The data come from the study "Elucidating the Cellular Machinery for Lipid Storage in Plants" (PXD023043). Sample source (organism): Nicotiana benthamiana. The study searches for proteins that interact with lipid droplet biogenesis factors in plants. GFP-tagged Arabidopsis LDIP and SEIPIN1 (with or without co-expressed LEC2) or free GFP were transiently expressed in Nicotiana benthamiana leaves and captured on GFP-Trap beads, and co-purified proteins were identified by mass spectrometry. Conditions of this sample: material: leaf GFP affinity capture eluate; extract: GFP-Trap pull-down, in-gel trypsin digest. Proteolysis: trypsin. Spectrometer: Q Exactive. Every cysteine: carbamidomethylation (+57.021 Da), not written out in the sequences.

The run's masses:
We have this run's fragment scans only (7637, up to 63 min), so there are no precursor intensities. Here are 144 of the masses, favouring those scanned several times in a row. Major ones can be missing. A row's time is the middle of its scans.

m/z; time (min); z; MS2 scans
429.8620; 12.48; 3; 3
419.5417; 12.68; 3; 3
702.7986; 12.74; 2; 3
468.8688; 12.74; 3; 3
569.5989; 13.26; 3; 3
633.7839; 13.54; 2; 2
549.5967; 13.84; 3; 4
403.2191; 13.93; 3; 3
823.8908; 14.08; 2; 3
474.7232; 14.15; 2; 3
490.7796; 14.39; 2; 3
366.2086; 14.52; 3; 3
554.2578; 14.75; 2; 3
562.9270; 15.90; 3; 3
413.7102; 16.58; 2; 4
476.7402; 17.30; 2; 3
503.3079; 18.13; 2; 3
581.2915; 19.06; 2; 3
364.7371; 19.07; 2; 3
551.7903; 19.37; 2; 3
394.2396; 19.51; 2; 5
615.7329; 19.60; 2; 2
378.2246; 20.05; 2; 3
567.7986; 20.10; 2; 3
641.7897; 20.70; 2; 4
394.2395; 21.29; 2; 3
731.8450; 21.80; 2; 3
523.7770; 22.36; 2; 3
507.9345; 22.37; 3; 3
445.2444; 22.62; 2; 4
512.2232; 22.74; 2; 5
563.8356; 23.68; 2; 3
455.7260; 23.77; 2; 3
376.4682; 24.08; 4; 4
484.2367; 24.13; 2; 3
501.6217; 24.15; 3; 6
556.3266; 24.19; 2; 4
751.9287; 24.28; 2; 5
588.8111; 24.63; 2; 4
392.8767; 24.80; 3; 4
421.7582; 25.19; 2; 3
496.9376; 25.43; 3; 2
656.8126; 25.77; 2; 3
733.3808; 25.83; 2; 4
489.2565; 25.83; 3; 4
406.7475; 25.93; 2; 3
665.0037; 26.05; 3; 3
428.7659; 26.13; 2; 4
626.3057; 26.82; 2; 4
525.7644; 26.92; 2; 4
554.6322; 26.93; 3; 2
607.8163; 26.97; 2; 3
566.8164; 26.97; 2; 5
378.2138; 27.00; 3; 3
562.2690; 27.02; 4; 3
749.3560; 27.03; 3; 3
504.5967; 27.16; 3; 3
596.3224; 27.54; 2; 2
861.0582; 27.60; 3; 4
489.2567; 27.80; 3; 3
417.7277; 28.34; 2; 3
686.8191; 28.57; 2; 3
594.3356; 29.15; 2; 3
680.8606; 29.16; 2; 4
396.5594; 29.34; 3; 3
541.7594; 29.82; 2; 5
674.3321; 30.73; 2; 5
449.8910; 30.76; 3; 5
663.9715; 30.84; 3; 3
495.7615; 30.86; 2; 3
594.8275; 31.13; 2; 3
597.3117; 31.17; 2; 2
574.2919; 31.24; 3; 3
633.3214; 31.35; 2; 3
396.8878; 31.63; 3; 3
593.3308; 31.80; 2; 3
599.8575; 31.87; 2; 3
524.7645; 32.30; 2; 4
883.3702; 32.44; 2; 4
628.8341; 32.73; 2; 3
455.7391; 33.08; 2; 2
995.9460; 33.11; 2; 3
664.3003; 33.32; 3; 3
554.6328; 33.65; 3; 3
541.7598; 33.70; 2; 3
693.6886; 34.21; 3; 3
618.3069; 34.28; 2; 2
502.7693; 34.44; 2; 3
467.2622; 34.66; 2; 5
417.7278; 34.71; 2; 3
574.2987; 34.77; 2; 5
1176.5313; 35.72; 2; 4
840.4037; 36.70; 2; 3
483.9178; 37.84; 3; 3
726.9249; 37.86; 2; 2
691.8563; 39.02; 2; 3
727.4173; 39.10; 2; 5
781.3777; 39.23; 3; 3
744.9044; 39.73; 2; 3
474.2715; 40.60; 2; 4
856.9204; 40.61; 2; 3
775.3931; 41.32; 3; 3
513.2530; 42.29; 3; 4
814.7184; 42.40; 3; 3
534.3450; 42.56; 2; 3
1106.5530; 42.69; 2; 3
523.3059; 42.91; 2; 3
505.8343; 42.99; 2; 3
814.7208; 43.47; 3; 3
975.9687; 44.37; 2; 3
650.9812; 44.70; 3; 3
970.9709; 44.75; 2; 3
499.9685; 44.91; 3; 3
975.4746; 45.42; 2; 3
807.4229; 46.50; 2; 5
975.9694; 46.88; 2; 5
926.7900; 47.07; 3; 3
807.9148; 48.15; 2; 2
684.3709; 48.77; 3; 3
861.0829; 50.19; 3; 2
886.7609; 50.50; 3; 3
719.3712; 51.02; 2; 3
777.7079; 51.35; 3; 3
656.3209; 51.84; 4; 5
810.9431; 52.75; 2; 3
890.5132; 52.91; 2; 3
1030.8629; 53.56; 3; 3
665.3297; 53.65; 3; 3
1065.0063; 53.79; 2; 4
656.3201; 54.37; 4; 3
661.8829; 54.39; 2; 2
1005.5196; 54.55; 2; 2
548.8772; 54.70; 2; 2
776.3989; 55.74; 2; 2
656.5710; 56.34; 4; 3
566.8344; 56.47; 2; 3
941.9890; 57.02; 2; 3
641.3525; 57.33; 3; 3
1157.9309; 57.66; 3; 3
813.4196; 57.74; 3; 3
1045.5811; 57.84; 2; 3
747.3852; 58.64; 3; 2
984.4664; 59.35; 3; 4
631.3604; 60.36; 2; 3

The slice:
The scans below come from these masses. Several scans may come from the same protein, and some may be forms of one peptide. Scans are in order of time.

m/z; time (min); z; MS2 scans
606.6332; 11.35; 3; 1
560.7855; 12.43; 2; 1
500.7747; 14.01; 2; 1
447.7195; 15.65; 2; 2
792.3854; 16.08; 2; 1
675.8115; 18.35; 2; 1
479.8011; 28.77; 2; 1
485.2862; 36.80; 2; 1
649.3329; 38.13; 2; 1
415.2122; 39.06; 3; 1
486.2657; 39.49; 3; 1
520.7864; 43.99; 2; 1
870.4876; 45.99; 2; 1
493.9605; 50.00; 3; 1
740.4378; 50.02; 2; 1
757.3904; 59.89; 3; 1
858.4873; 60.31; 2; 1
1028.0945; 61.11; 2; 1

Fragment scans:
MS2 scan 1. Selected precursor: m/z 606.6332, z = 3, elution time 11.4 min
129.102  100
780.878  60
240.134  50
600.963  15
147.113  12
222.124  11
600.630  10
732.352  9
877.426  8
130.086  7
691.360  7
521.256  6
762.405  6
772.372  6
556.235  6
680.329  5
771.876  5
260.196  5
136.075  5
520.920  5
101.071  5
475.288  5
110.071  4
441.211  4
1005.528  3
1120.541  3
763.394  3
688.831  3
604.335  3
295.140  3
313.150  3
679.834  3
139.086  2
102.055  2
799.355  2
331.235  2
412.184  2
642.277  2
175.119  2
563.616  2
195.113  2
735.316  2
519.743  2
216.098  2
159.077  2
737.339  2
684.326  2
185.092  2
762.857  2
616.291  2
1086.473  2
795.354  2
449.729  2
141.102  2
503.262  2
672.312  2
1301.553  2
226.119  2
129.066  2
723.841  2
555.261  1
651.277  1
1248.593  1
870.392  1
Peptide: EKPSQQDKDASEGSALK
Confidence: 0.99
Also possible: -
Source protein: dynamin GTPase (LOC104223654, A0A1U7W067, Nicotiana sylvestris)
Peaks accounted for:
129.102  100 [y1-H2O]
780.878  60 [y15²⁺]
240.134  50 [b2-H2O]
600.963  15 [prec-NH3³⁺]
147.113  12 [y1]
222.124  11 [?]
600.630  10 [prec-H2O³⁺]
732.352  9 [y14²⁺]
877.426  8 [y9]
130.086  7 [y1-NH3]
691.360  7 [y7]
521.256  6 [y15³⁺ iso1]
762.405  6 [y8]
772.372  6 [y15-NH3²⁺]
556.235  6 [internal PSQQD]
680.329  5 [b6-H2O]
771.876  5 [y15-H2O²⁺]
260.196  5 [y2]
136.075  5 [?]
520.920  5 [y15³⁺]
101.071  5 [immonium Q]
475.288  5 [y5]
110.071  4 [?]
441.211  4 [internal PSQQ]
1005.528  3 [y10]
1120.541  3 [y11]
763.394  3 [?]
688.831  3 [y13²⁺]
604.335  3 [y6]
295.140  3 [internal PSQ-H2O]
313.150  3 [internal PSQ]
679.834  3 [y13-H2O²⁺]
139.086  2 [?]
102.055  2 [a1]
799.355  2 [?]
331.235  2 [y3]
412.184  2 [?]
642.277  2 [?]
175.119  2 [?]
563.616  2 [y16³⁺]
195.113  2 [?]
735.316  2 [b14-H2O²⁺]
519.743  2 [b9-H2O²⁺]
216.098  2 [internal SQ]
159.077  2 [internal AS]
737.339  2 [?]
684.326  2 [internal PSQQDK]
185.092  2 [internal PS]
762.857  2 [?]
616.291  2 [y12-NH3²⁺]
1086.473  2 [?]
795.354  2 [b7-H2O]
449.729  2 [?]
141.102  2 [?]
503.262  2 [y10²⁺]
672.312  2 [b12²⁺]
1301.553  2 [?]
226.119  2 [?]
129.066  2 [?]
723.841  2 [y14-NH3²⁺]
555.261  1 [b10-H2O²⁺]
651.277  1 [?]
1248.593  1 [y12]
870.392  1 [?]

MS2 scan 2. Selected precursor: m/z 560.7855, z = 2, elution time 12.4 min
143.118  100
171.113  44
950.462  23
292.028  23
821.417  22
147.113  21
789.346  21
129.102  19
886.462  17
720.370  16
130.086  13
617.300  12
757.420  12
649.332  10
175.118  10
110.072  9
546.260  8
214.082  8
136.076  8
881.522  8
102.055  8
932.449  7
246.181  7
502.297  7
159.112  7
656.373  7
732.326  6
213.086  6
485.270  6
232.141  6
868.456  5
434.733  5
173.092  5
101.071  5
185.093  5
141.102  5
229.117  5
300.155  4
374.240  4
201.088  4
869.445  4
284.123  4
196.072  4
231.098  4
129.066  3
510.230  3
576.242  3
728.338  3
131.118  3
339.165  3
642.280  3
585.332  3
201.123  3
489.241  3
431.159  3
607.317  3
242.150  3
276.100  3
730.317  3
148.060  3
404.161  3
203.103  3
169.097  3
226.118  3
Peptide: AVETAM(ox)QQVK
Confidence: 0.99
Also possible: -
Source protein: Dynamin-related protein 3A-like (LOC104219314, A0A1U7W200, Nicotiana sylvestris)
Peaks accounted for:
143.118  100 [a2]
171.113  44 [b2]
950.462  23 [y8]
292.028  23 [?]
821.417  22 [y7]
147.113  21 [y1]
789.346  21 [?]
129.102  19 [y1-H2O]
886.462  17 [y8-CH4SO]
720.370  16 [y6]
130.086  13 [y1-NH3]
617.300  12 [?]
757.420  12 [y7-CH4SO]
649.332  10 [y5]
175.118  10 [?]
110.072  9 [?]
546.260  8 [?]
214.082  8 [?]
136.076  8 [?]
881.522  8 [?]
102.055  8 [immonium E]
932.449  7 [y8-H2O]
246.181  7 [y2]
502.297  7 [y4]
159.112  7 [?]
656.373  7 [y6-CH4SO]
732.326  6 [?]
213.086  6 [internal ET-H2O]
485.270  6 [y4-NH3]
232.141  6 [?]
868.456  5 [?]
434.733  5 [?]
173.092  5 [internal TA]
101.071  5 [immonium Q]
185.093  5 [?]
141.102  5 [?]
229.117  5 [internal VE]
300.155  4 [b3]
374.240  4 [y3]
201.088  4 [?]
869.445  4 [?]
284.123  4 [?]
196.072  4 [?]
231.098  4 [internal ET]
129.066  3 [?]
510.230  3 [?]
576.242  3 [?]
728.338  3 [?]
131.118  3 [?]
339.165  3 [?]
642.280  3 [?]
585.332  3 [y5-CH4SO]
201.123  3 [internal VE-CO]
489.241  3 [?]
431.159  3 [?]
607.317  3 [?]
242.150  3 [?]
276.100  3 [internal M(ox)Q]
730.317  3 [?]
148.060  3 [?]
404.161  3 [internal M(ox)QQ]
203.103  3 [internal ET-CO]
169.097  3 [?]
226.118  3 [?]
Apparently also in the isolation window: GSSVGDAGGAADR (2+, m/z 560.25): y1 175.118, y5 489.241, y6 546.260, y7 617.300, y8 732.326, y9 789.346

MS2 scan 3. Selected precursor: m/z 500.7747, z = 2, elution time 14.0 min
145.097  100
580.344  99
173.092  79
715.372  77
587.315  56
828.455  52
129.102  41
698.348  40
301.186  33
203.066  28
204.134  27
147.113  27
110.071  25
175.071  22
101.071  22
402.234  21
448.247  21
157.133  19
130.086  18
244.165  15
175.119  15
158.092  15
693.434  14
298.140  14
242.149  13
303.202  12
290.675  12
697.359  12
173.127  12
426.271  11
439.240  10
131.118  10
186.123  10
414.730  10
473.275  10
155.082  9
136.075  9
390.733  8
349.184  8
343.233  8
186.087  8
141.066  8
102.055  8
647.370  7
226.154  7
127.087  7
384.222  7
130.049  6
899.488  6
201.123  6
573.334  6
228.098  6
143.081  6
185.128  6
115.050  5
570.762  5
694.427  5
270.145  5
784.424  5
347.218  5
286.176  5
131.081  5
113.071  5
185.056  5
Peptide: TAIQNATGPK
Confidence: 0.99
Also possible: -
Source protein: Dynamin-related protein 3A-like (LOC104219314, A0A1U7W200, Nicotiana sylvestris)
Peaks accounted for:
145.097  100 [a2]
580.344  99 [?]
173.092  79 [b2]
715.372  77 [y7]
587.315  56 [y6]
828.455  52 [y8]
129.102  41 [y1-H2O]
698.348  40 [y7-NH3]
301.186  33 [y3]
203.066  28 [?]
204.134  27 [?]
147.113  27 [y1]
110.071  25 [?]
175.071  22 [?]
101.071  22 [immonium Q]
402.234  21 [y4]
448.247  21 [?]
157.133  19 [internal AI-CO]
130.086  18 [y1-NH3]
244.165  15 [y2]
175.119  15 [?]
158.092  15 [internal NA-CO]
693.434  14 [?]
298.140  14 [?]
242.149  13 [internal IQ]
303.202  12 [?]
290.675  12 [?]
697.359  12 [y7-H2O]
173.127  12 [?]
426.271  11 [?]
439.240  10 [?]
131.118  10 [?]
186.123  10 [?]
414.730  10 [y8²⁺]
473.275  10 [y5]
155.082  9 [b2-H2O]
136.075  9 [?]
390.733  8 [?]
349.184  8 [y7-H2O²⁺]
343.233  8 [?]
186.087  8 [internal NA]
141.066  8 [?]
102.055  8 [?]
647.370  7 [?]
226.154  7 [y2-H2O]
127.087  7 [?]
384.222  7 [y4-H2O]
130.049  6 [?]
899.488  6 [y9]
201.123  6 [?]
573.334  6 [?]
228.098  6 [?]
143.081  6 [?]
185.128  6 [internal AI]
115.050  5 [?]
570.762  5 [?]
694.427  5 [?]
270.145  5 [?]
784.424  5 [?]
347.218  5 [?]
286.176  5 [b3]
131.081  5 [?]
113.071  5 [?]
185.056  5 [?]

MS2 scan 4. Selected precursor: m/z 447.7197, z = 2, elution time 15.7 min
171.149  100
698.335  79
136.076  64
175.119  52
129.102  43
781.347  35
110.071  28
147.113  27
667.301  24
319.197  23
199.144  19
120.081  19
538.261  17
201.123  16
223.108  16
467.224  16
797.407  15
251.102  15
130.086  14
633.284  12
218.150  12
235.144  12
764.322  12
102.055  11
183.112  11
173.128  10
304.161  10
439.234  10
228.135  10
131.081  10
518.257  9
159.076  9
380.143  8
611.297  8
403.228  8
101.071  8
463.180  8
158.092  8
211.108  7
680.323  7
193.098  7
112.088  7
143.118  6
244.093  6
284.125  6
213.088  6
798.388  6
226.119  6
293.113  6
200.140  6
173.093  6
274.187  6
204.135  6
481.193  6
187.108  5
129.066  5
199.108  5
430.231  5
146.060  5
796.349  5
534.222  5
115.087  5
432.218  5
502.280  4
Peptide: INEAYER
Confidence: 0.99
Also possible: -
Source protein: Probable cinnamyl alcohol dehydrogenase 6 (LOC104225458, A0A1U7W6B4, Nicotiana sylvestris)
Peaks accounted for:
171.149  100 [?]
698.335  79 [?]
136.076  64 [immonium Y]
175.119  52 [y1]
129.102  43 [?]
781.347  35 [y6]
110.071  28 [?]
147.113  27 [?]
667.301  24 [y5]
319.197  23 [?]
199.144  19 [?]
120.081  19 [?]
538.261  17 [y4]
201.123  16 [?]
223.108  16 [?]
467.224  16 [y3]
797.407  15 [?]
251.102  15 [?]
130.086  14 [?]
633.284  12 [?]
218.150  12 [?]
235.144  12 [?]
764.322  12 [y6-NH3]
102.055  11 [immonium E]
183.112  11 [?]
173.128  10 [?]
304.161  10 [y2]
439.234  10 [?]
228.135  10 [b2]
131.081  10 [?]
518.257  9 [?]
159.076  9 [?]
380.143  8 [?]
611.297  8 [?]
403.228  8 [?]
101.071  8 [?]
463.180  8 [?]
158.092  8 [y1-NH3]
211.108  7 [b2-NH3]
680.323  7 [?]
193.098  7 [?]
112.088  7 [immonium R-NH3]
143.118  6 [?]
244.093  6 [?]
284.125  6 [?]
213.088  6 [?]
798.388  6 [?]
226.119  6 [?]
293.113  6 [?]
200.140  6 [a2]
173.093  6 [?]
274.187  6 [?]
204.135  6 [?]
481.193  6 [?]
187.108  5 [?]
129.066  5 [?]
199.108  5 [?]
430.231  5 [?]
146.060  5 [?]
796.349  5 [?]
534.222  5 [?]
115.087  5 [?]
432.218  5 [?]
502.280  4 [?]

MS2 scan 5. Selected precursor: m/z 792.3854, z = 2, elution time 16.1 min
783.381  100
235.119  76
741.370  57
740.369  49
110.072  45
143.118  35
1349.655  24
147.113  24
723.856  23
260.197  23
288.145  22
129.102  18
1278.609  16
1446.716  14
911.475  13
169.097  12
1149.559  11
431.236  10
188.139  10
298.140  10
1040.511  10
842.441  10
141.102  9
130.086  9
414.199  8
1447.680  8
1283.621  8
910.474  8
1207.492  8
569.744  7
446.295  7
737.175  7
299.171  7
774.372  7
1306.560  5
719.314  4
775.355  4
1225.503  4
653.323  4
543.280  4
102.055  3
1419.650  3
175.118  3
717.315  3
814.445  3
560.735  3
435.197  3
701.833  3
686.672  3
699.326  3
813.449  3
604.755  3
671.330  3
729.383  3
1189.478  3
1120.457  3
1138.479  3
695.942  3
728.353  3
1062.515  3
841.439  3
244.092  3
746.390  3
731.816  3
Peptide: HPAESTNASNESVLK
Confidence: 0.99
Also possible: -
Source protein: Pyruvate kinase (LOC104216056, A0A1U7VR12, Nicotiana sylvestris)
Peaks accounted for:
783.381  100 [prec-H2O²⁺]
235.119  76 [b2]
741.370  57 [?]
740.369  49 [?]
110.072  45 [immonium H]
143.118  35 [?]
1349.655  24 [y13]
147.113  24 [y1]
723.856  23 [y14²⁺]
260.197  23 [y2]
288.145  22 [b3-H2O]
129.102  18 [y1-H2O]
1278.609  16 [y12]
1446.716  14 [y14]
911.475  13 [?]
169.097  12 [internal PA]
1149.559  11 [y11]
431.236  10 [?]
188.139  10 [?]
298.140  10 [internal PAE]
1040.511  10 [?]
842.441  10 [?]
141.102  9 [internal PA-CO]
130.086  9 [y1-NH3]
414.199  8 [?]
1447.680  8 [?]
1283.621  8 [?]
910.474  8 [?]
1207.492  8 [b12-H2O]
569.744  7 [b11²⁺]
446.295  7 [y4]
737.175  7 [?]
299.171  7 [?]
774.372  7 [?]
1306.560  5 [b13-H2O]
719.314  4 [b7-H2O]
775.355  4 [?]
1225.503  4 [b12]
653.323  4 [?]
543.280  4 [?]
102.055  3 [immonium E]
1419.650  3 [b14-H2O]
175.118  3 [?]
717.315  3 [?]
814.445  3 [?]
560.735  3 [b11-H2O²⁺]
435.197  3 [b4]
701.833  3 [?]
686.672  3 [?]
699.326  3 [?]
813.449  3 [?]
604.755  3 [b12-NH3²⁺]
671.330  3 [?]
729.383  3 [?]
1189.478  3 [?]
1120.457  3 [b11-H2O]
1138.479  3 [b11]
695.942  3 [?]
728.353  3 [?]
1062.515  3 [?]
841.439  3 [?]
244.092  3 [internal NE]
746.390  3 [?]
731.816  3 [?]

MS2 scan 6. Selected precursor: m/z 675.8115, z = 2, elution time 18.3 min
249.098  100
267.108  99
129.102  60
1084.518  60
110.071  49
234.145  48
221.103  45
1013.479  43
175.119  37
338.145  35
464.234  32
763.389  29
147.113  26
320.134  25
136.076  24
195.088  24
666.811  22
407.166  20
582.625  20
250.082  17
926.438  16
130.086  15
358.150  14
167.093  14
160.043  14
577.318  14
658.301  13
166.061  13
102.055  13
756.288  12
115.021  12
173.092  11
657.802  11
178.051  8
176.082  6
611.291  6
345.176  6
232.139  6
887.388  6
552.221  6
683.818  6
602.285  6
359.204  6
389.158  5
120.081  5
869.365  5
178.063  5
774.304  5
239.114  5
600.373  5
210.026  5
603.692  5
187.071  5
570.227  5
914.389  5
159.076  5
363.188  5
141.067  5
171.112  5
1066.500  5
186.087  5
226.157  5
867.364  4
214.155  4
Peptide: EHASYGEITESK
Confidence: 0.99
Also possible: -
Source protein: Dynamin-related protein 3A-like (LOC104219314, A0A1U7W200, Nicotiana sylvestris)
Peaks accounted for:
249.098  100 [b2-H2O]
267.108  99 [b2]
129.102  60 [y1-H2O]
1084.518  60 [y10]
110.071  49 [immonium H]
234.145  48 [y2]
221.103  45 [?]
1013.479  43 [y9]
175.119  37 [?]
338.145  35 [b3]
464.234  32 [y4]
763.389  29 [y7]
147.113  26 [y1]
320.134  25 [b3-H2O]
136.076  24 [immonium Y]
195.088  24 [?]
666.811  22 [prec-H2O²⁺]
407.166  20 [b4-H2O]
582.625  20 [?]
250.082  17 [?]
926.438  16 [y8]
130.086  15 [y1-NH3]
358.150  14 [?]
167.093  14 [?]
160.043  14 [?]
577.318  14 [y5]
658.301  13 [?]
166.061  13 [?]
102.055  13 [a1]
756.288  12 [b7-H2O]
115.021  12 [?]
173.092  11 [?]
657.802  11 [?]
178.051  8 [?]
176.082  6 [?]
611.291  6 [y11²⁺]
345.176  6 [y3-H2O]
232.139  6 [?]
887.388  6 [b8]
552.221  6 [?]
683.818  6 [?]
602.285  6 [y11-H2O²⁺]
359.204  6 [?]
389.158  5 [?]
120.081  5 [?]
869.365  5 [?]
178.063  5 [?]
774.304  5 [b7]
239.114  5 [a2]
600.373  5 [?]
210.026  5 [?]
603.692  5 [?]
187.071  5 [internal GE]
570.227  5 [b5-H2O]
914.389  5 [?]
159.076  5 [internal AS]
363.188  5 [y3]
141.067  5 [internal AS-H2O]
171.112  5 [?]
1066.500  5 [y10-H2O]
186.087  5 [?]
226.157  5 [?]
867.364  4 [?]
214.155  4 [?]

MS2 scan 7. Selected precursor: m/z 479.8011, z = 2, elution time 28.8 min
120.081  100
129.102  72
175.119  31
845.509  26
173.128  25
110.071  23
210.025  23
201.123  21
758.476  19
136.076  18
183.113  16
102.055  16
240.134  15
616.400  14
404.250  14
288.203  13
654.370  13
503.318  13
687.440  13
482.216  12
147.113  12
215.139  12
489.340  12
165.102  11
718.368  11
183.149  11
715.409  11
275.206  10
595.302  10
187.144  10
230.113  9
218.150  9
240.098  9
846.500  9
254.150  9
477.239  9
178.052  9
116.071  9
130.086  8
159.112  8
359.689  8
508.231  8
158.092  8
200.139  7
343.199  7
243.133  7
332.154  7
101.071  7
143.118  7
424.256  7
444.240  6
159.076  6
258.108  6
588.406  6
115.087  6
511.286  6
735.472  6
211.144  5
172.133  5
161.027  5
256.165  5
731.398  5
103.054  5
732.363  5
Peptide: ISAALVSVAK
Confidence: 0.99
Also possible: -
Source protein: Dynamin-related protein 3A-like (LOC104219314, A0A1U7W200, Nicotiana sylvestris)
Peaks accounted for:
120.081  100 [?]
129.102  72 [y1-H2O]
175.119  31 [?]
845.509  26 [y9]
173.128  25 [a2]
110.071  23 [?]
210.025  23 [?]
201.123  21 [b2]
758.476  19 [y8]
136.076  18 [?]
183.113  16 [b2-H2O]
102.055  16 [?]
240.134  15 [?]
616.400  14 [y6]
404.250  14 [y4]
288.203  13 [?]
654.370  13 [?]
503.318  13 [y5]
687.440  13 [y7]
482.216  12 [?]
147.113  12 [y1]
215.139  12 [?]
489.340  12 [?]
165.102  11 [?]
718.368  11 [?]
183.149  11 [?]
715.409  11 [?]
275.206  10 [?]
595.302  10 [?]
187.144  10 [?]
230.113  9 [internal SAA]
218.150  9 [y2]
240.098  9 [?]
846.500  9 [?]
254.150  9 [b3-H2O]
477.239  9 [?]
178.052  9 [?]
116.071  9 [?]
130.086  8 [y1-NH3]
159.112  8 [?]
359.689  8 [?]
508.231  8 [?]
158.092  8 [?]
200.139  7 [y2-H2O]
343.199  7 [b4]
243.133  7 [?]
332.154  7 [?]
101.071  7 [?]
143.118  7 [?]
424.256  7 [?]
444.240  6 [?]
159.076  6 [?]
258.108  6 [?]
588.406  6 [?]
115.087  6 [?]
511.286  6 [?]
735.472  6 [?]
211.144  5 [?]
172.133  5 [?]
161.027  5 [?]
256.165  5 [internal AAL]
731.398  5 [?]
103.054  5 [?]
732.363  5 [?]

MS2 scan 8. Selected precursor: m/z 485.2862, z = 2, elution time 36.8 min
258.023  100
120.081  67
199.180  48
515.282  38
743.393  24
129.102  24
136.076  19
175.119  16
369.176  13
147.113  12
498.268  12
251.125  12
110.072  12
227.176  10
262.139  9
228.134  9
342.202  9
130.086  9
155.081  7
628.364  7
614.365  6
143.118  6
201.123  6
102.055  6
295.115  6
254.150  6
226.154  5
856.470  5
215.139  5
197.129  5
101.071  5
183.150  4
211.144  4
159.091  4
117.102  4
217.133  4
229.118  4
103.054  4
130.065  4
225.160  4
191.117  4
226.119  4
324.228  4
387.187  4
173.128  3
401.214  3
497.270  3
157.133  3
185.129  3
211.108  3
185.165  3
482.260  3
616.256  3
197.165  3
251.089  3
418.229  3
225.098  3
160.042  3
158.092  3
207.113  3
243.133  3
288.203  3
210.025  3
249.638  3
Peptide: LIDLPGVDK
Confidence: 0.99
Also possible: -
Source protein: dynamin GTPase (LOC104223654, A0A1U7W067, Nicotiana sylvestris)
Peaks accounted for:
258.023  100 [?]
120.081  67 [?]
199.180  48 [a2]
515.282  38 [y5]
743.393  24 [y7]
129.102  24 [y1-H2O]
136.076  19 [?]
175.119  16 [?]
369.176  13 [internal PGVD]
147.113  12 [y1]
498.268  12 [?]
251.125  12 [?]
110.072  12 [?]
227.176  10 [b2]
262.139  9 [y2]
228.134  9 [?]
342.202  9 [b3]
130.086  9 [y1-NH3]
155.081  7 [?]
628.364  7 [y6]
614.365  6 [?]
143.118  6 [?]
201.123  6 [?]
102.055  6 [?]
295.115  6 [?]
254.150  6 [internal PGV]
226.154  5 [?]
856.470  5 [y8]
215.139  5 [?]
197.129  5 [?]
101.071  5 [?]
183.150  4 [?]
211.144  4 [?]
159.091  4 [?]
117.102  4 [?]
217.133  4 [?]
229.118  4 [?]
103.054  4 [?]
130.065  4 [?]
225.160  4 [?]
191.117  4 [?]
226.119  4 [?]
324.228  4 [?]
387.187  4 [?]
173.128  3 [?]
401.214  3 [?]
497.270  3 [y5-H2O]
157.133  3 [?]
185.129  3 [?]
211.108  3 [?]
185.165  3 [?]
482.260  3 [?]
616.256  3 [?]
197.165  3 [?]
251.089  3 [?]
418.229  3 [y4]
225.098  3 [?]
160.042  3 [?]
158.092  3 [?]
207.113  3 [?]
243.133  3 [?]
288.203  3 [?]
210.025  3 [?]
249.638  3 [?]

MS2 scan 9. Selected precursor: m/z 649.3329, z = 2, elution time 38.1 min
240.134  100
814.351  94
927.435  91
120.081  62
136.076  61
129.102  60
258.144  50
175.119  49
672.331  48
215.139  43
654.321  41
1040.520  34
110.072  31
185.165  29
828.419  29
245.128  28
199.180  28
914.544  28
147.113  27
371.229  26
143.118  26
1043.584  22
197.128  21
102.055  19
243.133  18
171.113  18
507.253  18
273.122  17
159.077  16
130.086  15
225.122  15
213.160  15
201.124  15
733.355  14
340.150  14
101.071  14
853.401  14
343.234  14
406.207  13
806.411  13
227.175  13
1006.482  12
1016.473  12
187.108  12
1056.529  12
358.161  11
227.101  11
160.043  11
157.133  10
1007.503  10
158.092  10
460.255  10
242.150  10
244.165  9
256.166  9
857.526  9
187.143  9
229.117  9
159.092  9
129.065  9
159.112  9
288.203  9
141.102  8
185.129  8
Peptide: ASVIICFTSSGR
Confidence: 0.99
Also possible: -
Source protein: Pyruvate kinase (LOC104216056, A0A1U7VR12, Nicotiana sylvestris)
Peaks accounted for:
240.134  100 [b3-H2O]
814.351  94 [y7]
927.435  91 [y8]
120.081  62 [immonium F]
136.076  61 [?]
129.102  60 [?]
258.144  50 [b3]
175.119  49 [y1]
672.331  48 [?]
215.139  43 [?]
654.321  41 [y6]
1040.520  34 [y9]
110.072  31 [?]
185.165  29 [?]
828.419  29 [?]
245.128  28 [?]
199.180  28 [?]
914.544  28 [?]
147.113  27 [?]
371.229  26 [b4]
143.118  26 [?]
1043.584  22 [?]
197.128  21 [?]
102.055  19 [?]
243.133  18 [?]
171.113  18 [?]
507.253  18 [y5]
273.122  17 [?]
159.077  16 [b2]
130.086  15 [?]
225.122  15 [?]
213.160  15 [?]
201.124  15 [?]
733.355  14 [?]
340.150  14 [?]
101.071  14 [?]
853.401  14 [?]
343.234  14 [a4]
406.207  13 [y4]
806.411  13 [?]
227.175  13 [?]
1006.482  12 [?]
1016.473  12 [?]
187.108  12 [?]
1056.529  12 [?]
358.161  11 [?]
227.101  11 [?]
160.043  11 [?]
157.133  10 [?]
1007.503  10 [?]
158.092  10 [y1-NH3]
460.255  10 [?]
242.150  10 [?]
244.165  9 [?]
256.166  9 [?]
857.526  9 [?]
187.143  9 [?]
229.117  9 [?]
159.092  9 [?]
129.065  9 [?]
159.112  9 [?]
288.203  9 [?]
141.102  8 [?]
185.129  8 [?]
Apparently also in the isolation window: EIDIGVPDEVGR (2+, m/z 649.84): b2 243.133, b3 358.161, y4 460.255, y6 672.331, y8 828.419, y10 1056.529

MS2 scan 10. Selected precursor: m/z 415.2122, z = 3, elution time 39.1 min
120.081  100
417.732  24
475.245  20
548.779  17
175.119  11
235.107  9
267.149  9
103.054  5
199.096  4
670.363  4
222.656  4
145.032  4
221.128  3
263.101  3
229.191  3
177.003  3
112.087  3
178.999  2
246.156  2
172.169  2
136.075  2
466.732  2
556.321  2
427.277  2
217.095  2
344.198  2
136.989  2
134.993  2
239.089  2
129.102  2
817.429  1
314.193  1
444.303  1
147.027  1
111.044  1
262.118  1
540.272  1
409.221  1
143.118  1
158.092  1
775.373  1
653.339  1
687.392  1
Peptide: FFDFNEIRR
Confidence: 0.99
Also possible: -
Source protein: Dynamin-related protein 3A-like (LOC104219314, A0A1U7W200, Nicotiana sylvestris)
Peaks accounted for:
120.081  100 [immonium F]
417.732  24 [y6²⁺]
475.245  20 [y7²⁺]
548.779  17 [y8²⁺]
175.119  11 [y1]
235.107  9 [internal FD-CO]
267.149  9 [a2]
103.054  5 [?]
199.096  4 [?]
670.363  4 [y5-NH3]
222.656  4 [y3²⁺]
145.032  4 [?]
221.128  3 [?]
263.101  3 [internal FD]
229.191  3 [?]
177.003  3 [?]
112.087  3 [immonium R-NH3]
178.999  2 [?]
246.156  2 [?]
172.169  2 [?]
136.075  2 [?]
466.732  2 [y7-NH3²⁺]
556.321  2 [y4-NH3]
427.277  2 [y3-NH3]
217.095  2 [?]
344.198  2 [y5²⁺]
136.989  2 [?]
134.993  2 [?]
239.089  2 [?]
129.102  2 [?]
817.429  1 [y6-NH3]
314.193  1 [y2-NH3]
444.303  1 [y3]
147.027  1 [?]
111.044  1 [?]
262.118  1 [internal FN]
540.272  1 [y8-NH3²⁺]
409.221  1 [y6-NH3²⁺]
143.118  1 [?]
158.092  1 [y1-NH3]
775.373  1 [?]
653.339  1 [?]
687.392  1 [y5]

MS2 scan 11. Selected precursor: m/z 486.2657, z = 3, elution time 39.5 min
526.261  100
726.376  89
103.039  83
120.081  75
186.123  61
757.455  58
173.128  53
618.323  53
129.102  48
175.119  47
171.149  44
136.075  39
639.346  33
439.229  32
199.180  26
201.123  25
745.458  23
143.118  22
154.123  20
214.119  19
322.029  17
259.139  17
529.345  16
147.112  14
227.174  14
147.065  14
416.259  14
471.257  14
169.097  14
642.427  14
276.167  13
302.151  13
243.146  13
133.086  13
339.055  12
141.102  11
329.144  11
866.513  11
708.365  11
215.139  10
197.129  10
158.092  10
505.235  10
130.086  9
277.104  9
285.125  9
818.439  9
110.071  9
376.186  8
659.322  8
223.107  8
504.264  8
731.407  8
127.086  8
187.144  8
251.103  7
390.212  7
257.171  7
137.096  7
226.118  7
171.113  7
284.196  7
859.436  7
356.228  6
Peptide: NKIDFISLSYTR
Confidence: 0.99
Also possible: -
Source protein: Pyruvate kinase (LOC104216056, A0A1U7VR12, Nicotiana sylvestris)
Peaks accounted for:
526.261  100 [y4]
726.376  89 [y6]
103.039  83 [?]
120.081  75 [immonium F]
186.123  61 [?]
757.455  58 [?]
173.128  53 [internal IS-CO]
618.323  53 [b5]
129.102  48 [?]
175.119  47 [y1]
171.149  44 [?]
136.075  39 [immonium Y]
639.346  33 [y5]
439.229  32 [y3]
199.180  26 [?]
201.123  25 [internal IS]
745.458  23 [?]
143.118  22 [?]
154.123  20 [?]
214.119  19 [?]
322.029  17 [?]
259.139  17 [y2-NH3]
529.345  16 [?]
147.112  14 [?]
227.174  14 [?]
147.065  14 [?]
416.259  14 [?]
471.257  14 [b4]
169.097  14 [?]
642.427  14 [?]
276.167  13 [y2]
302.151  13 [?]
243.146  13 [b2]
133.086  13 [?]
339.055  12 [?]
141.102  11 [?]
329.144  11 [?]
866.513  11 [?]
708.365  11 [y6-H2O]
215.139  10 [?]
197.129  10 [?]
158.092  10 [y1-NH3]
505.235  10 [?]
130.086  9 [?]
277.104  9 [?]
285.125  9 [?]
818.439  9 [b7]
110.071  9 [?]
376.186  8 [internal IDF]
659.322  8 [?]
223.107  8 [internal SY-CO]
504.264  8 [?]
731.407  8 [b6]
127.086  8 [?]
187.144  8 [?]
251.103  7 [internal SY]
390.212  7 [?]
257.171  7 [?]
137.096  7 [?]
226.118  7 [b2-NH3]
171.113  7 [?]
284.196  7 [?]
859.436  7 [?]
356.228  6 [b3]

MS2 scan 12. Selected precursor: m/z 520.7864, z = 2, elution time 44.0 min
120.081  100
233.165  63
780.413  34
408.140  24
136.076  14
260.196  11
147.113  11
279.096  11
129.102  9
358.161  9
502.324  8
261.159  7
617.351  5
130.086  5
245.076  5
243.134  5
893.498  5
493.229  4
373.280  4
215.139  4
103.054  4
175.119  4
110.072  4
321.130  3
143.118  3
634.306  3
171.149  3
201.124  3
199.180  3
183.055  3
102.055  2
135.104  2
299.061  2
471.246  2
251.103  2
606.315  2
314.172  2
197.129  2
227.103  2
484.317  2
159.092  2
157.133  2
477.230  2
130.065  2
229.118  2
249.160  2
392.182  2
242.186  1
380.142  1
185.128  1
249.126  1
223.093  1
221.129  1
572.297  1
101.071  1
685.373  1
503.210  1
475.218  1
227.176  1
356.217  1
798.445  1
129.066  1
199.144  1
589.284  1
Peptide: FIYDELIK
Confidence: 0.99
Also possible: -
Source protein: Dynamin-related protein 3A-like (LOC104219314, A0A1U7W200, Nicotiana sylvestris)
Peaks accounted for:
120.081  100 [immonium F]
233.165  63 [a2]
780.413  34 [y6]
408.140  24 [internal YDE]
136.076  14 [immonium Y]
260.196  11 [y2]
147.113  11 [y1]
279.096  11 [internal YD]
129.102  9 [y1-H2O]
358.161  9 [internal DEL]
502.324  8 [y4]
261.159  7 [b2]
617.351  5 [y5]
130.086  5 [y1-NH3]
245.076  5 [internal DE]
243.134  5 [internal EL]
893.498  5 [y7]
493.229  4 [?]
373.280  4 [y3]
215.139  4 [internal EL-CO]
103.054  4 [?]
175.119  4 [?]
110.072  4 [?]
321.130  3 [?]
143.118  3 [?]
634.306  3 [?]
171.149  3 [?]
201.124  3 [?]
199.180  3 [internal LI-CO]
183.055  3 [?]
102.055  2 [immonium E]
135.104  2 [?]
299.061  2 [?]
471.246  2 [internal DELI]
251.103  2 [internal YD-CO]
606.315  2 [?]
314.172  2 [?]
197.129  2 [?]
227.103  2 [?]
484.317  2 [y4-H2O]
159.092  2 [?]
157.133  2 [?]
477.230  2 [?]
130.065  2 [?]
229.118  2 [?]
249.160  2 [?]
392.182  2 [internal IYD]
242.186  1 [y2-H2O]
380.142  1 [?]
185.128  1 [?]
249.126  1 [?]
223.093  1 [?]
221.129  1 [?]
572.297  1 [?]
101.071  1 [?]
685.373  1 [?]
503.210  1 [?]
475.218  1 [?]
227.176  1 [internal LI]
356.217  1 [internal ELI]
798.445  1 [?]
129.066  1 [?]
199.144  1 [?]
589.284  1 [?]

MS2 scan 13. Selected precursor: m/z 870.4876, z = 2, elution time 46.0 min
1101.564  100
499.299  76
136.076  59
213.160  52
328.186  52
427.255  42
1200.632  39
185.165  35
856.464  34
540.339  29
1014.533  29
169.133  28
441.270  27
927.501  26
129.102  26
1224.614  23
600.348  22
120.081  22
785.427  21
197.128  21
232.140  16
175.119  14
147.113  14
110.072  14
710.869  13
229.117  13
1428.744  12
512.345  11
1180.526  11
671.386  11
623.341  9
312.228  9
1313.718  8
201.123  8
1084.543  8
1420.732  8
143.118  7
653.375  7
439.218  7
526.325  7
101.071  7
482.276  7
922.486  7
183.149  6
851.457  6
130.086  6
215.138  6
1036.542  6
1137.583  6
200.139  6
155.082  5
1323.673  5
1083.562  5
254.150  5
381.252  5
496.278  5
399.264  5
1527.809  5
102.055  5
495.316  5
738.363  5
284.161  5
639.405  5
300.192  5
Peptide: VLVDLVSSAANATPGLGR
Confidence: 0.99
Also possible: -
Source protein: dynamin GTPase (LOC104223654, A0A1U7W067, Nicotiana sylvestris)
Peaks accounted for:
1101.564  100 [y12]
499.299  76 [y5]
136.076  59 [?]
213.160  52 [b2]
328.186  52 [internal LVD]
427.255  42 [b4]
1200.632  39 [y13]
185.165  35 [a2]
856.464  34 [y9]
540.339  29 [b5]
1014.533  29 [y11]
169.133  28 [?]
441.270  27 [internal LVDL]
927.501  26 [y10]
129.102  26 [?]
1224.614  23 [?]
600.348  22 [y6]
120.081  22 [?]
785.427  21 [y8]
197.128  21 [?]
232.140  16 [y2]
175.119  14 [y1]
147.113  14 [?]
110.072  14 [?]
710.869  13 [?]
229.117  13 [internal DL]
1428.744  12 [y15]
512.345  11 [a5]
1180.526  11 [?]
671.386  11 [y7]
623.341  9 [?]
312.228  9 [b3]
1313.718  8 [y14]
201.123  8 [internal DL-CO]
1084.543  8 [y12-NH3]
1420.732  8 [?]
143.118  7 [?]
653.375  7 [y7-H2O]
439.218  7 [?]
526.325  7 [?]
101.071  7 [?]
482.276  7 [y5-NH3]
922.486  7 [?]
183.149  6 [?]
851.457  6 [?]
130.086  6 [?]
215.138  6 [?]
1036.542  6 [?]
1137.583  6 [?]
200.139  6 [?]
155.082  5 [internal PG]
1323.673  5 [?]
1083.562  5 [y12-H2O]
254.150  5 [?]
381.252  5 [?]
496.278  5 [?]
399.264  5 [?]
1527.809  5 [y16]
102.055  5 [?]
495.316  5 [?]
738.363  5 [?]
284.161  5 [?]
639.405  5 [b6]
300.192  5 [internal LVS]

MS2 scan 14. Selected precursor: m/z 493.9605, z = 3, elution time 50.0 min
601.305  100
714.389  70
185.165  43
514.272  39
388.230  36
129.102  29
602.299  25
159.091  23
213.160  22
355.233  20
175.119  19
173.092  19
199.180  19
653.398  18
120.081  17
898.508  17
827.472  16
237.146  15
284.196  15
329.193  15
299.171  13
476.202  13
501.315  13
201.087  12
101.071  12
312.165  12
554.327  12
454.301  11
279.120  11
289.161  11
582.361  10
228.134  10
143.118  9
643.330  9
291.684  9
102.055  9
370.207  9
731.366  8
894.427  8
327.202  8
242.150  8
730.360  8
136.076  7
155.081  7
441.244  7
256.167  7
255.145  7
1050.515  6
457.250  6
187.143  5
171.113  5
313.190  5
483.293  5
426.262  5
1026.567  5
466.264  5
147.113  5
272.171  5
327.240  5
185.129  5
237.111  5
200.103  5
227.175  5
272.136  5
Peptide: VLAAVQALLSGQGPR
Confidence: 0.99
Also possible: -
Source protein: dynamin GTPase (LOC104223654, A0A1U7W067, Nicotiana sylvestris)
Peaks accounted for:
601.305  100 [y6]
714.389  70 [y7]
185.165  43 [a2]
514.272  39 [y5]
388.230  36 [?]
129.102  29 [?]
602.299  25 [?]
159.091  23 [?]
213.160  22 [b2]
355.233  20 [b4]
175.119  19 [y1]
173.092  19 [?]
199.180  19 [internal LL-CO]
653.398  18 [b7]
120.081  17 [?]
898.508  17 [y9]
827.472  16 [y8]
237.146  15 [?]
284.196  15 [b3]
329.193  15 [y3]
299.171  13 [internal AVQ]
476.202  13 [?]
501.315  13 [?]
201.087  12 [?]
101.071  12 [immonium Q]
312.165  12 [y3-NH3]
554.327  12 [?]
454.301  11 [b5]
279.120  11 [?]
289.161  11 [?]
582.361  10 [b6]
228.134  10 [internal VQ]
143.118  9 [internal AV-CO]
643.330  9 [?]
291.684  9 [?]
102.055  9 [?]
370.207  9 [internal AAVQ]
731.366  8 [?]
894.427  8 [?]
327.202  8 [?]
242.150  8 [internal AAV]
730.360  8 [?]
136.076  7 [?]
155.081  7 [internal GP]
441.244  7 [y9-NH3²⁺]
256.167  7 [internal LAA]
255.145  7 [y2-NH3]
1050.515  6 [?]
457.250  6 [y4]
187.143  5 [?]
171.113  5 [internal AV]
313.190  5 [?]
483.293  5 [?]
426.262  5 [?]
1026.567  5 [y10]
466.264  5 [?]
147.113  5 [?]
272.171  5 [y2]
327.240  5 [a4]
185.129  5 [internal LA]
237.111  5 [?]
200.103  5 [internal QA]
227.175  5 [internal LL]
272.136  5 [?]

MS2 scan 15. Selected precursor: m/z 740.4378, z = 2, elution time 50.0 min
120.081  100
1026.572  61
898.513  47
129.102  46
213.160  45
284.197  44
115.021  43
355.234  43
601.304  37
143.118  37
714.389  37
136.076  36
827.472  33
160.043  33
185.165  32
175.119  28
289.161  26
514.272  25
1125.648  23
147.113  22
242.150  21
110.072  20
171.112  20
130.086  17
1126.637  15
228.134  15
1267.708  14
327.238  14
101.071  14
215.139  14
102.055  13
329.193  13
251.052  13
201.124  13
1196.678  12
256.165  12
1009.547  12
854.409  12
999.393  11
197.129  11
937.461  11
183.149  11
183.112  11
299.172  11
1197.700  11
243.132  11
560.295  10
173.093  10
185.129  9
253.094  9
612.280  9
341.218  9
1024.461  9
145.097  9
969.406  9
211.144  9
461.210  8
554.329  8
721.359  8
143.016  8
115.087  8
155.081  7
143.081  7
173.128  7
Same neutral mass as scan 14, in a different charge state and at about the same time. The peaks in common include that scan's y1, y3, y5, y6, y7, y8, y9 and y10.
Peptide: VLAAVQALLSGQGPR
Confidence: 0.99
Also possible: -
Source protein: dynamin GTPase (LOC104223654, A0A1U7W067, Nicotiana sylvestris)
Peaks accounted for:
120.081  100 [?]
1026.572  61 [y10]
898.513  47 [y9]
129.102  46 [?]
213.160  45 [b2]
284.197  44 [b3]
115.021  43 [?]
355.234  43 [b4]
601.304  37 [y6]
143.118  37 [?]
714.389  37 [y7]
136.076  36 [?]
827.472  33 [y8]
160.043  33 [?]
185.165  32 [a2]
175.119  28 [y1]
289.161  26 [?]
514.272  25 [y5]
1125.648  23 [?]
147.113  22 [?]
242.150  21 [internal AAV]
110.072  20 [?]
171.112  20 [?]
130.086  17 [?]
1126.637  15 [?]
228.134  15 [?]
1267.708  14 [y13]
327.238  14 [a4]
101.071  14 [immonium Q]
215.139  14 [?]
102.055  13 [?]
329.193  13 [y3]
251.052  13 [?]
201.124  13 [?]
1196.678  12 [y12]
256.165  12 [internal LAA]
1009.547  12 [y10-NH3]
854.409  12 [?]
999.393  11 [?]
197.129  11 [?]
937.461  11 [?]
183.149  11 [?]
183.112  11 [?]
299.172  11 [internal AVQ]
1197.700  11 [?]
243.132  11 [?]
560.295  10 [?]
173.093  10 [?]
185.129  9 [?]
253.094  9 [?]
612.280  9 [?]
341.218  9 [?]
1024.461  9 [?]
145.097  9 [?]
969.406  9 [?]
211.144  9 [?]
461.210  8 [?]
554.329  8 [?]
721.359  8 [?]
143.016  8 [?]
115.087  8 [?]
155.081  7 [?]
143.081  7 [?]
173.128  7 [?]

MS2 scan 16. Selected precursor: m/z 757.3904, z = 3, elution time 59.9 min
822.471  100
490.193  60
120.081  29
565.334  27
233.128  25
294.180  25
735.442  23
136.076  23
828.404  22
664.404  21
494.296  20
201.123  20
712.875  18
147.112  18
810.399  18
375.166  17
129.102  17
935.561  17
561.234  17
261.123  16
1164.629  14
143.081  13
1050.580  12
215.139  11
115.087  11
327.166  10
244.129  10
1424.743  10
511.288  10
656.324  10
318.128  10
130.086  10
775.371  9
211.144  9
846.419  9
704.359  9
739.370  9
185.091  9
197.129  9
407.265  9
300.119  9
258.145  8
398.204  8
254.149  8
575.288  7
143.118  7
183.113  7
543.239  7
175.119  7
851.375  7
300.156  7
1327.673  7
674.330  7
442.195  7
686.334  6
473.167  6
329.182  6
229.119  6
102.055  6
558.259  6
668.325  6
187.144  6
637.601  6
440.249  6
Peptide: AATTDTLTAPYNDISAVASLFK
Confidence: 0.75
Also possible: other (confidence 0.25)
Peaks accounted for:
822.471  100 [y8]
490.193  60 [internal PYND]
120.081  29 [immonium F]
565.334  27 [y5]
233.128  25 [internal PY-CO]
294.180  25 [y2]
735.442  23 [y7]
136.076  23 [immonium Y]
828.404  22 [b9-H2O]
664.404  21 [y6]
494.296  20 [y4]
201.123  20 [internal IS]
712.875  18 [y13²⁺]
147.112  18 [y1]
810.399  18 [?]
375.166  17 [internal PYN]
129.102  17 [y1-H2O]
935.561  17 [y9]
561.234  17 [?]
261.123  16 [internal PY]
1164.629  14 [y11]
143.081  13 [b2]
1050.580  12 [y10]
215.139  11 [internal TL]
115.087  11 [a2]
327.166  10 [b4-H2O]
244.129  10 [b3]
1424.743  10 [y13]
511.288  10 [?]
656.324  10 [b7-H2O]
318.128  10 [internal TTD]
130.086  10 [y1-NH3]
775.371  9 [?]
211.144  9 [?]
846.419  9 [b9]
704.359  9 [y13-NH3²⁺]
739.370  9 [?]
185.091  9 [?]
197.129  9 [internal TL-H2O]
407.265  9 [y3]
300.119  9 [internal TTD-H2O]
258.145  8 [internal SAV]
398.204  8 [?]
254.149  8 [?]
575.288  7 [?]
143.118  7 [?]
183.113  7 [internal IS-H2O]
543.239  7 [b6-H2O]
175.119  7 [?]
851.375  7 [?]
300.156  7 [?]
1327.673  7 [?]
674.330  7 [b7]
442.195  7 [b5-H2O]
686.334  6 [?]
473.167  6 [?]
329.182  6 [internal SAVA]
229.119  6 [internal DI]
102.055  6 [?]
558.259  6 [?]
668.325  6 [?]
187.144  6 [internal TL-CO]
637.601  6 [?]
440.249  6 [?]

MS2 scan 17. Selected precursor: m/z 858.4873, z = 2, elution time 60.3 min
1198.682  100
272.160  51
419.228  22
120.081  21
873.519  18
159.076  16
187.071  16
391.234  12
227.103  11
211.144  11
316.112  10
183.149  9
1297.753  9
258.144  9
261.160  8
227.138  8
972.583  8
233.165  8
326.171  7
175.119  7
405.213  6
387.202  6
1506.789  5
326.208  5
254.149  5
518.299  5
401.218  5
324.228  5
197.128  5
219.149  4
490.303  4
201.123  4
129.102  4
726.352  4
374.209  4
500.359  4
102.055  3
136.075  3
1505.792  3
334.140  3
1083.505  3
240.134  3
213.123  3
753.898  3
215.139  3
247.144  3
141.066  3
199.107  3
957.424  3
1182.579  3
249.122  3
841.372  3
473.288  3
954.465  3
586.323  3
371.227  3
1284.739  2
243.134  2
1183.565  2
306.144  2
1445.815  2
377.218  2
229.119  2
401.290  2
Peptide: SALFVPEVPFEVLIR
Confidence: 0.99
Also possible: -
Source protein: a variant or close relative of Dynamin-related protein 3A-like (LOC104219314, A0A1U7W200, Nicotiana sylvestris)
Peaks accounted for:
1198.682  100 [y10]
272.160  51 [b3]
419.228  22 [b4]
120.081  21 [immonium F]
873.519  18 [y7]
159.076  16 [b2]
187.071  16 [?]
391.234  12 [a4]
227.103  11 [internal PE]
211.144  11 [?]
316.112  10 [?]
183.149  9 [?]
1297.753  9 [y11]
258.144  9 [?]
261.160  8 [internal LF]
227.138  8 [?]
972.583  8 [y8]
233.165  8 [internal LF-CO]
326.171  7 [internal VPE]
175.119  7 [y1]
405.213  6 [?]
387.202  6 [?]
1506.789  5 [?]
326.208  5 [?]
254.149  5 [b3-H2O]
518.299  5 [b5]
401.218  5 [b4-H2O]
324.228  5 [?]
197.128  5 [internal VP]
219.149  4 [internal FV-CO]
490.303  4 [a5]
201.123  4 [internal EV-CO]
129.102  4 [?]
726.352  4 [?]
374.209  4 [?]
500.359  4 [y4]
102.055  3 [immonium E]
136.075  3 [?]
1505.792  3 [?]
334.140  3 [?]
1083.505  3 [?]
240.134  3 [?]
213.123  3 [?]
753.898  3 [?]
215.139  3 [?]
247.144  3 [internal FV]
141.066  3 [b2-H2O]
199.107  3 [internal PE-CO]
957.424  3 [?]
1182.579  3 [?]
249.122  3 [?]
841.372  3 [?]
473.288  3 [?]
954.465  3 [?]
586.323  3 [internal PFEVL]
371.227  3 [?]
1284.739  2 [?]
243.134  2 [?]
1183.565  2 [?]
306.144  2 [?]
1445.815  2 [?]
377.218  2 [?]
229.119  2 [internal EV]
401.290  2 [y3]

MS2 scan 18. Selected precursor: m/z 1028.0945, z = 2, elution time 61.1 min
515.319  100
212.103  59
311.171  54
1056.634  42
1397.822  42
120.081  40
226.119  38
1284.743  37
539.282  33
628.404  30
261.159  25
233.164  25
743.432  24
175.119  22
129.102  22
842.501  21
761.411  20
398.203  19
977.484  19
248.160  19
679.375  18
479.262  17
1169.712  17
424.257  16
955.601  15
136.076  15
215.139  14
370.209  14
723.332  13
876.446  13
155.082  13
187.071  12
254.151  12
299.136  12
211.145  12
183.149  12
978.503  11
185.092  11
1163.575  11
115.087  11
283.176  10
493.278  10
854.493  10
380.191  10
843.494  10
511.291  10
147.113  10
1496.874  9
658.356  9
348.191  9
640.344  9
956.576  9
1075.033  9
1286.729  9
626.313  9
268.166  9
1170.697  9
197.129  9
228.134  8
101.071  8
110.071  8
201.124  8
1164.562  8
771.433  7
Peptide: IFSPNVLDITLVDLPGITK
Confidence: 0.99
Also possible: -
Source protein: Dynamin-related protein 3A-like (LOC104219314, A0A1U7W200, Nicotiana sylvestris)
Peaks accounted for:
515.319  100 [y5]
212.103  59 [internal PN]
311.171  54 [internal PNV]
1056.634  42 [y10]
1397.822  42 [y13]
120.081  40 [immonium F]
226.119  38 [?]
1284.743  37 [y12]
539.282  33 [internal PNVLD]
628.404  30 [y6]
261.159  25 [b2]
233.164  25 [a2]
743.432  24 [y7]
175.119  22 [?]
129.102  22 [y1-H2O]
842.501  21 [y8]
761.411  20 [?]
398.203  19 [internal SPNV]
977.484  19 [?]
248.160  19 [y2]
679.375  18 [?]
479.262  17 [?]
1169.712  17 [y11]
424.257  16 [internal PNVL]
955.601  15 [?]
136.076  15 [?]
215.139  14 [internal IT]
370.209  14 [?]
723.332  13 [?]
876.446  13 [?]
155.082  13 [internal PG]
187.071  12 [?]
254.151  12 [?]
299.136  12 [internal SPN]
211.145  12 [internal LP]
183.149  12 [internal LP-CO]
978.503  11 [?]
185.092  11 [internal SP]
1163.575  11 [?]
115.087  11 [?]
283.176  10 [?]
493.278  10 [?]
854.493  10 [y16²⁺]
380.191  10 [?]
843.494  10 [?]
511.291  10 [?]
147.113  10 [y1]
1496.874  9 [y14]
658.356  9 [b6]
348.191  9 [b3]
640.344  9 [b6-H2O]
956.576  9 [?]
1075.033  9 [?]
1286.729  9 [?]
626.313  9 [?]
268.166  9 [internal LPG]
1170.697  9 [?]
197.129  9 [internal IT-H2O]
228.134  8 [?]
101.071  8 [?]
110.071  8 [?]
201.124  8 [?]
1164.562  8 [?]
771.433  7 [b7]

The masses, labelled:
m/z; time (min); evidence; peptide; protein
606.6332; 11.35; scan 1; EKPSQQDKDASEGSALK; dynamin GTPase (A0A1U7W067)
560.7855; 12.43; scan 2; AVETAM(ox)QQVK; Dynamin-related protein 3A-like (A0A1U7W200)
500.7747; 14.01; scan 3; TAIQNATGPK; Dynamin-related protein 3A-like (A0A1U7W200)
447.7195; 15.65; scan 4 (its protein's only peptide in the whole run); INEAYER; Probable cinnamyl alcohol dehydrogenase 6 (A0A1U7W6B4) (rests on one peptide)
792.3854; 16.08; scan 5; HPAESTNASNESVLK; Pyruvate kinase (A0A1U7VR12)
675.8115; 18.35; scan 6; EHASYGEITESK; Dynamin-related protein 3A-like (A0A1U7W200)
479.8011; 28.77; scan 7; ISAALVSVAK; Dynamin-related protein 3A-like (A0A1U7W200)
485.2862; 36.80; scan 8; LIDLPGVDK; dynamin GTPase (A0A1U7W067)
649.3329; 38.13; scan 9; ASVIICFTSSGR; Pyruvate kinase (A0A1U7VR12)
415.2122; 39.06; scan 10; FFDFNEIRR; Dynamin-related protein 3A-like (A0A1U7W200)
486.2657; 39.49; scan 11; NKIDFISLSYTR; Pyruvate kinase (A0A1U7VR12)
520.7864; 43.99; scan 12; FIYDELIK; Dynamin-related protein 3A-like (A0A1U7W200)
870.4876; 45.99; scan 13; VLVDLVSSAANATPGLGR; dynamin GTPase (A0A1U7W067)
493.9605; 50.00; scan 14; VLAAVQALLSGQGPR; dynamin GTPase (A0A1U7W067)
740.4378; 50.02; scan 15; VLAAVQALLSGQGPR; dynamin GTPase (A0A1U7W067)
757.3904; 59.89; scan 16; AATTDTLTAPYNDISAVASLFK (uncertain); -
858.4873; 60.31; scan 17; SALFVPEVPFEVLIR; a variant or close relative of Dynamin-related protein 3A-like (A0A1U7W200)
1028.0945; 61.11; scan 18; IFSPNVLDITLVDLPGITK; Dynamin-related protein 3A-like (A0A1U7W200)

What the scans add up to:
- Scans 1, 8, 13, 14 and 15: 4 peptides of dynamin GTPase (LOC104223654, A0A1U7W067, Nicotiana sylvestris). These scans cover residues 139-147, 212-226, 434-451 and 549-565 of its 916 residues.
- Scans 2, 3, 6, 7, 10, 12, 17 and 18: 8 peptides of Dynamin-related protein 3A-like (LOC104219314, A0A1U7W200, Nicotiana sylvestris) or of its close relatives.
- Scans 5, 9 and 11: 3 peptides of Pyruvate kinase (LOC104216056, A0A1U7VR12, Nicotiana sylvestris). These scans cover residues 219-230, 410-421 and 476-490 of its 527 residues.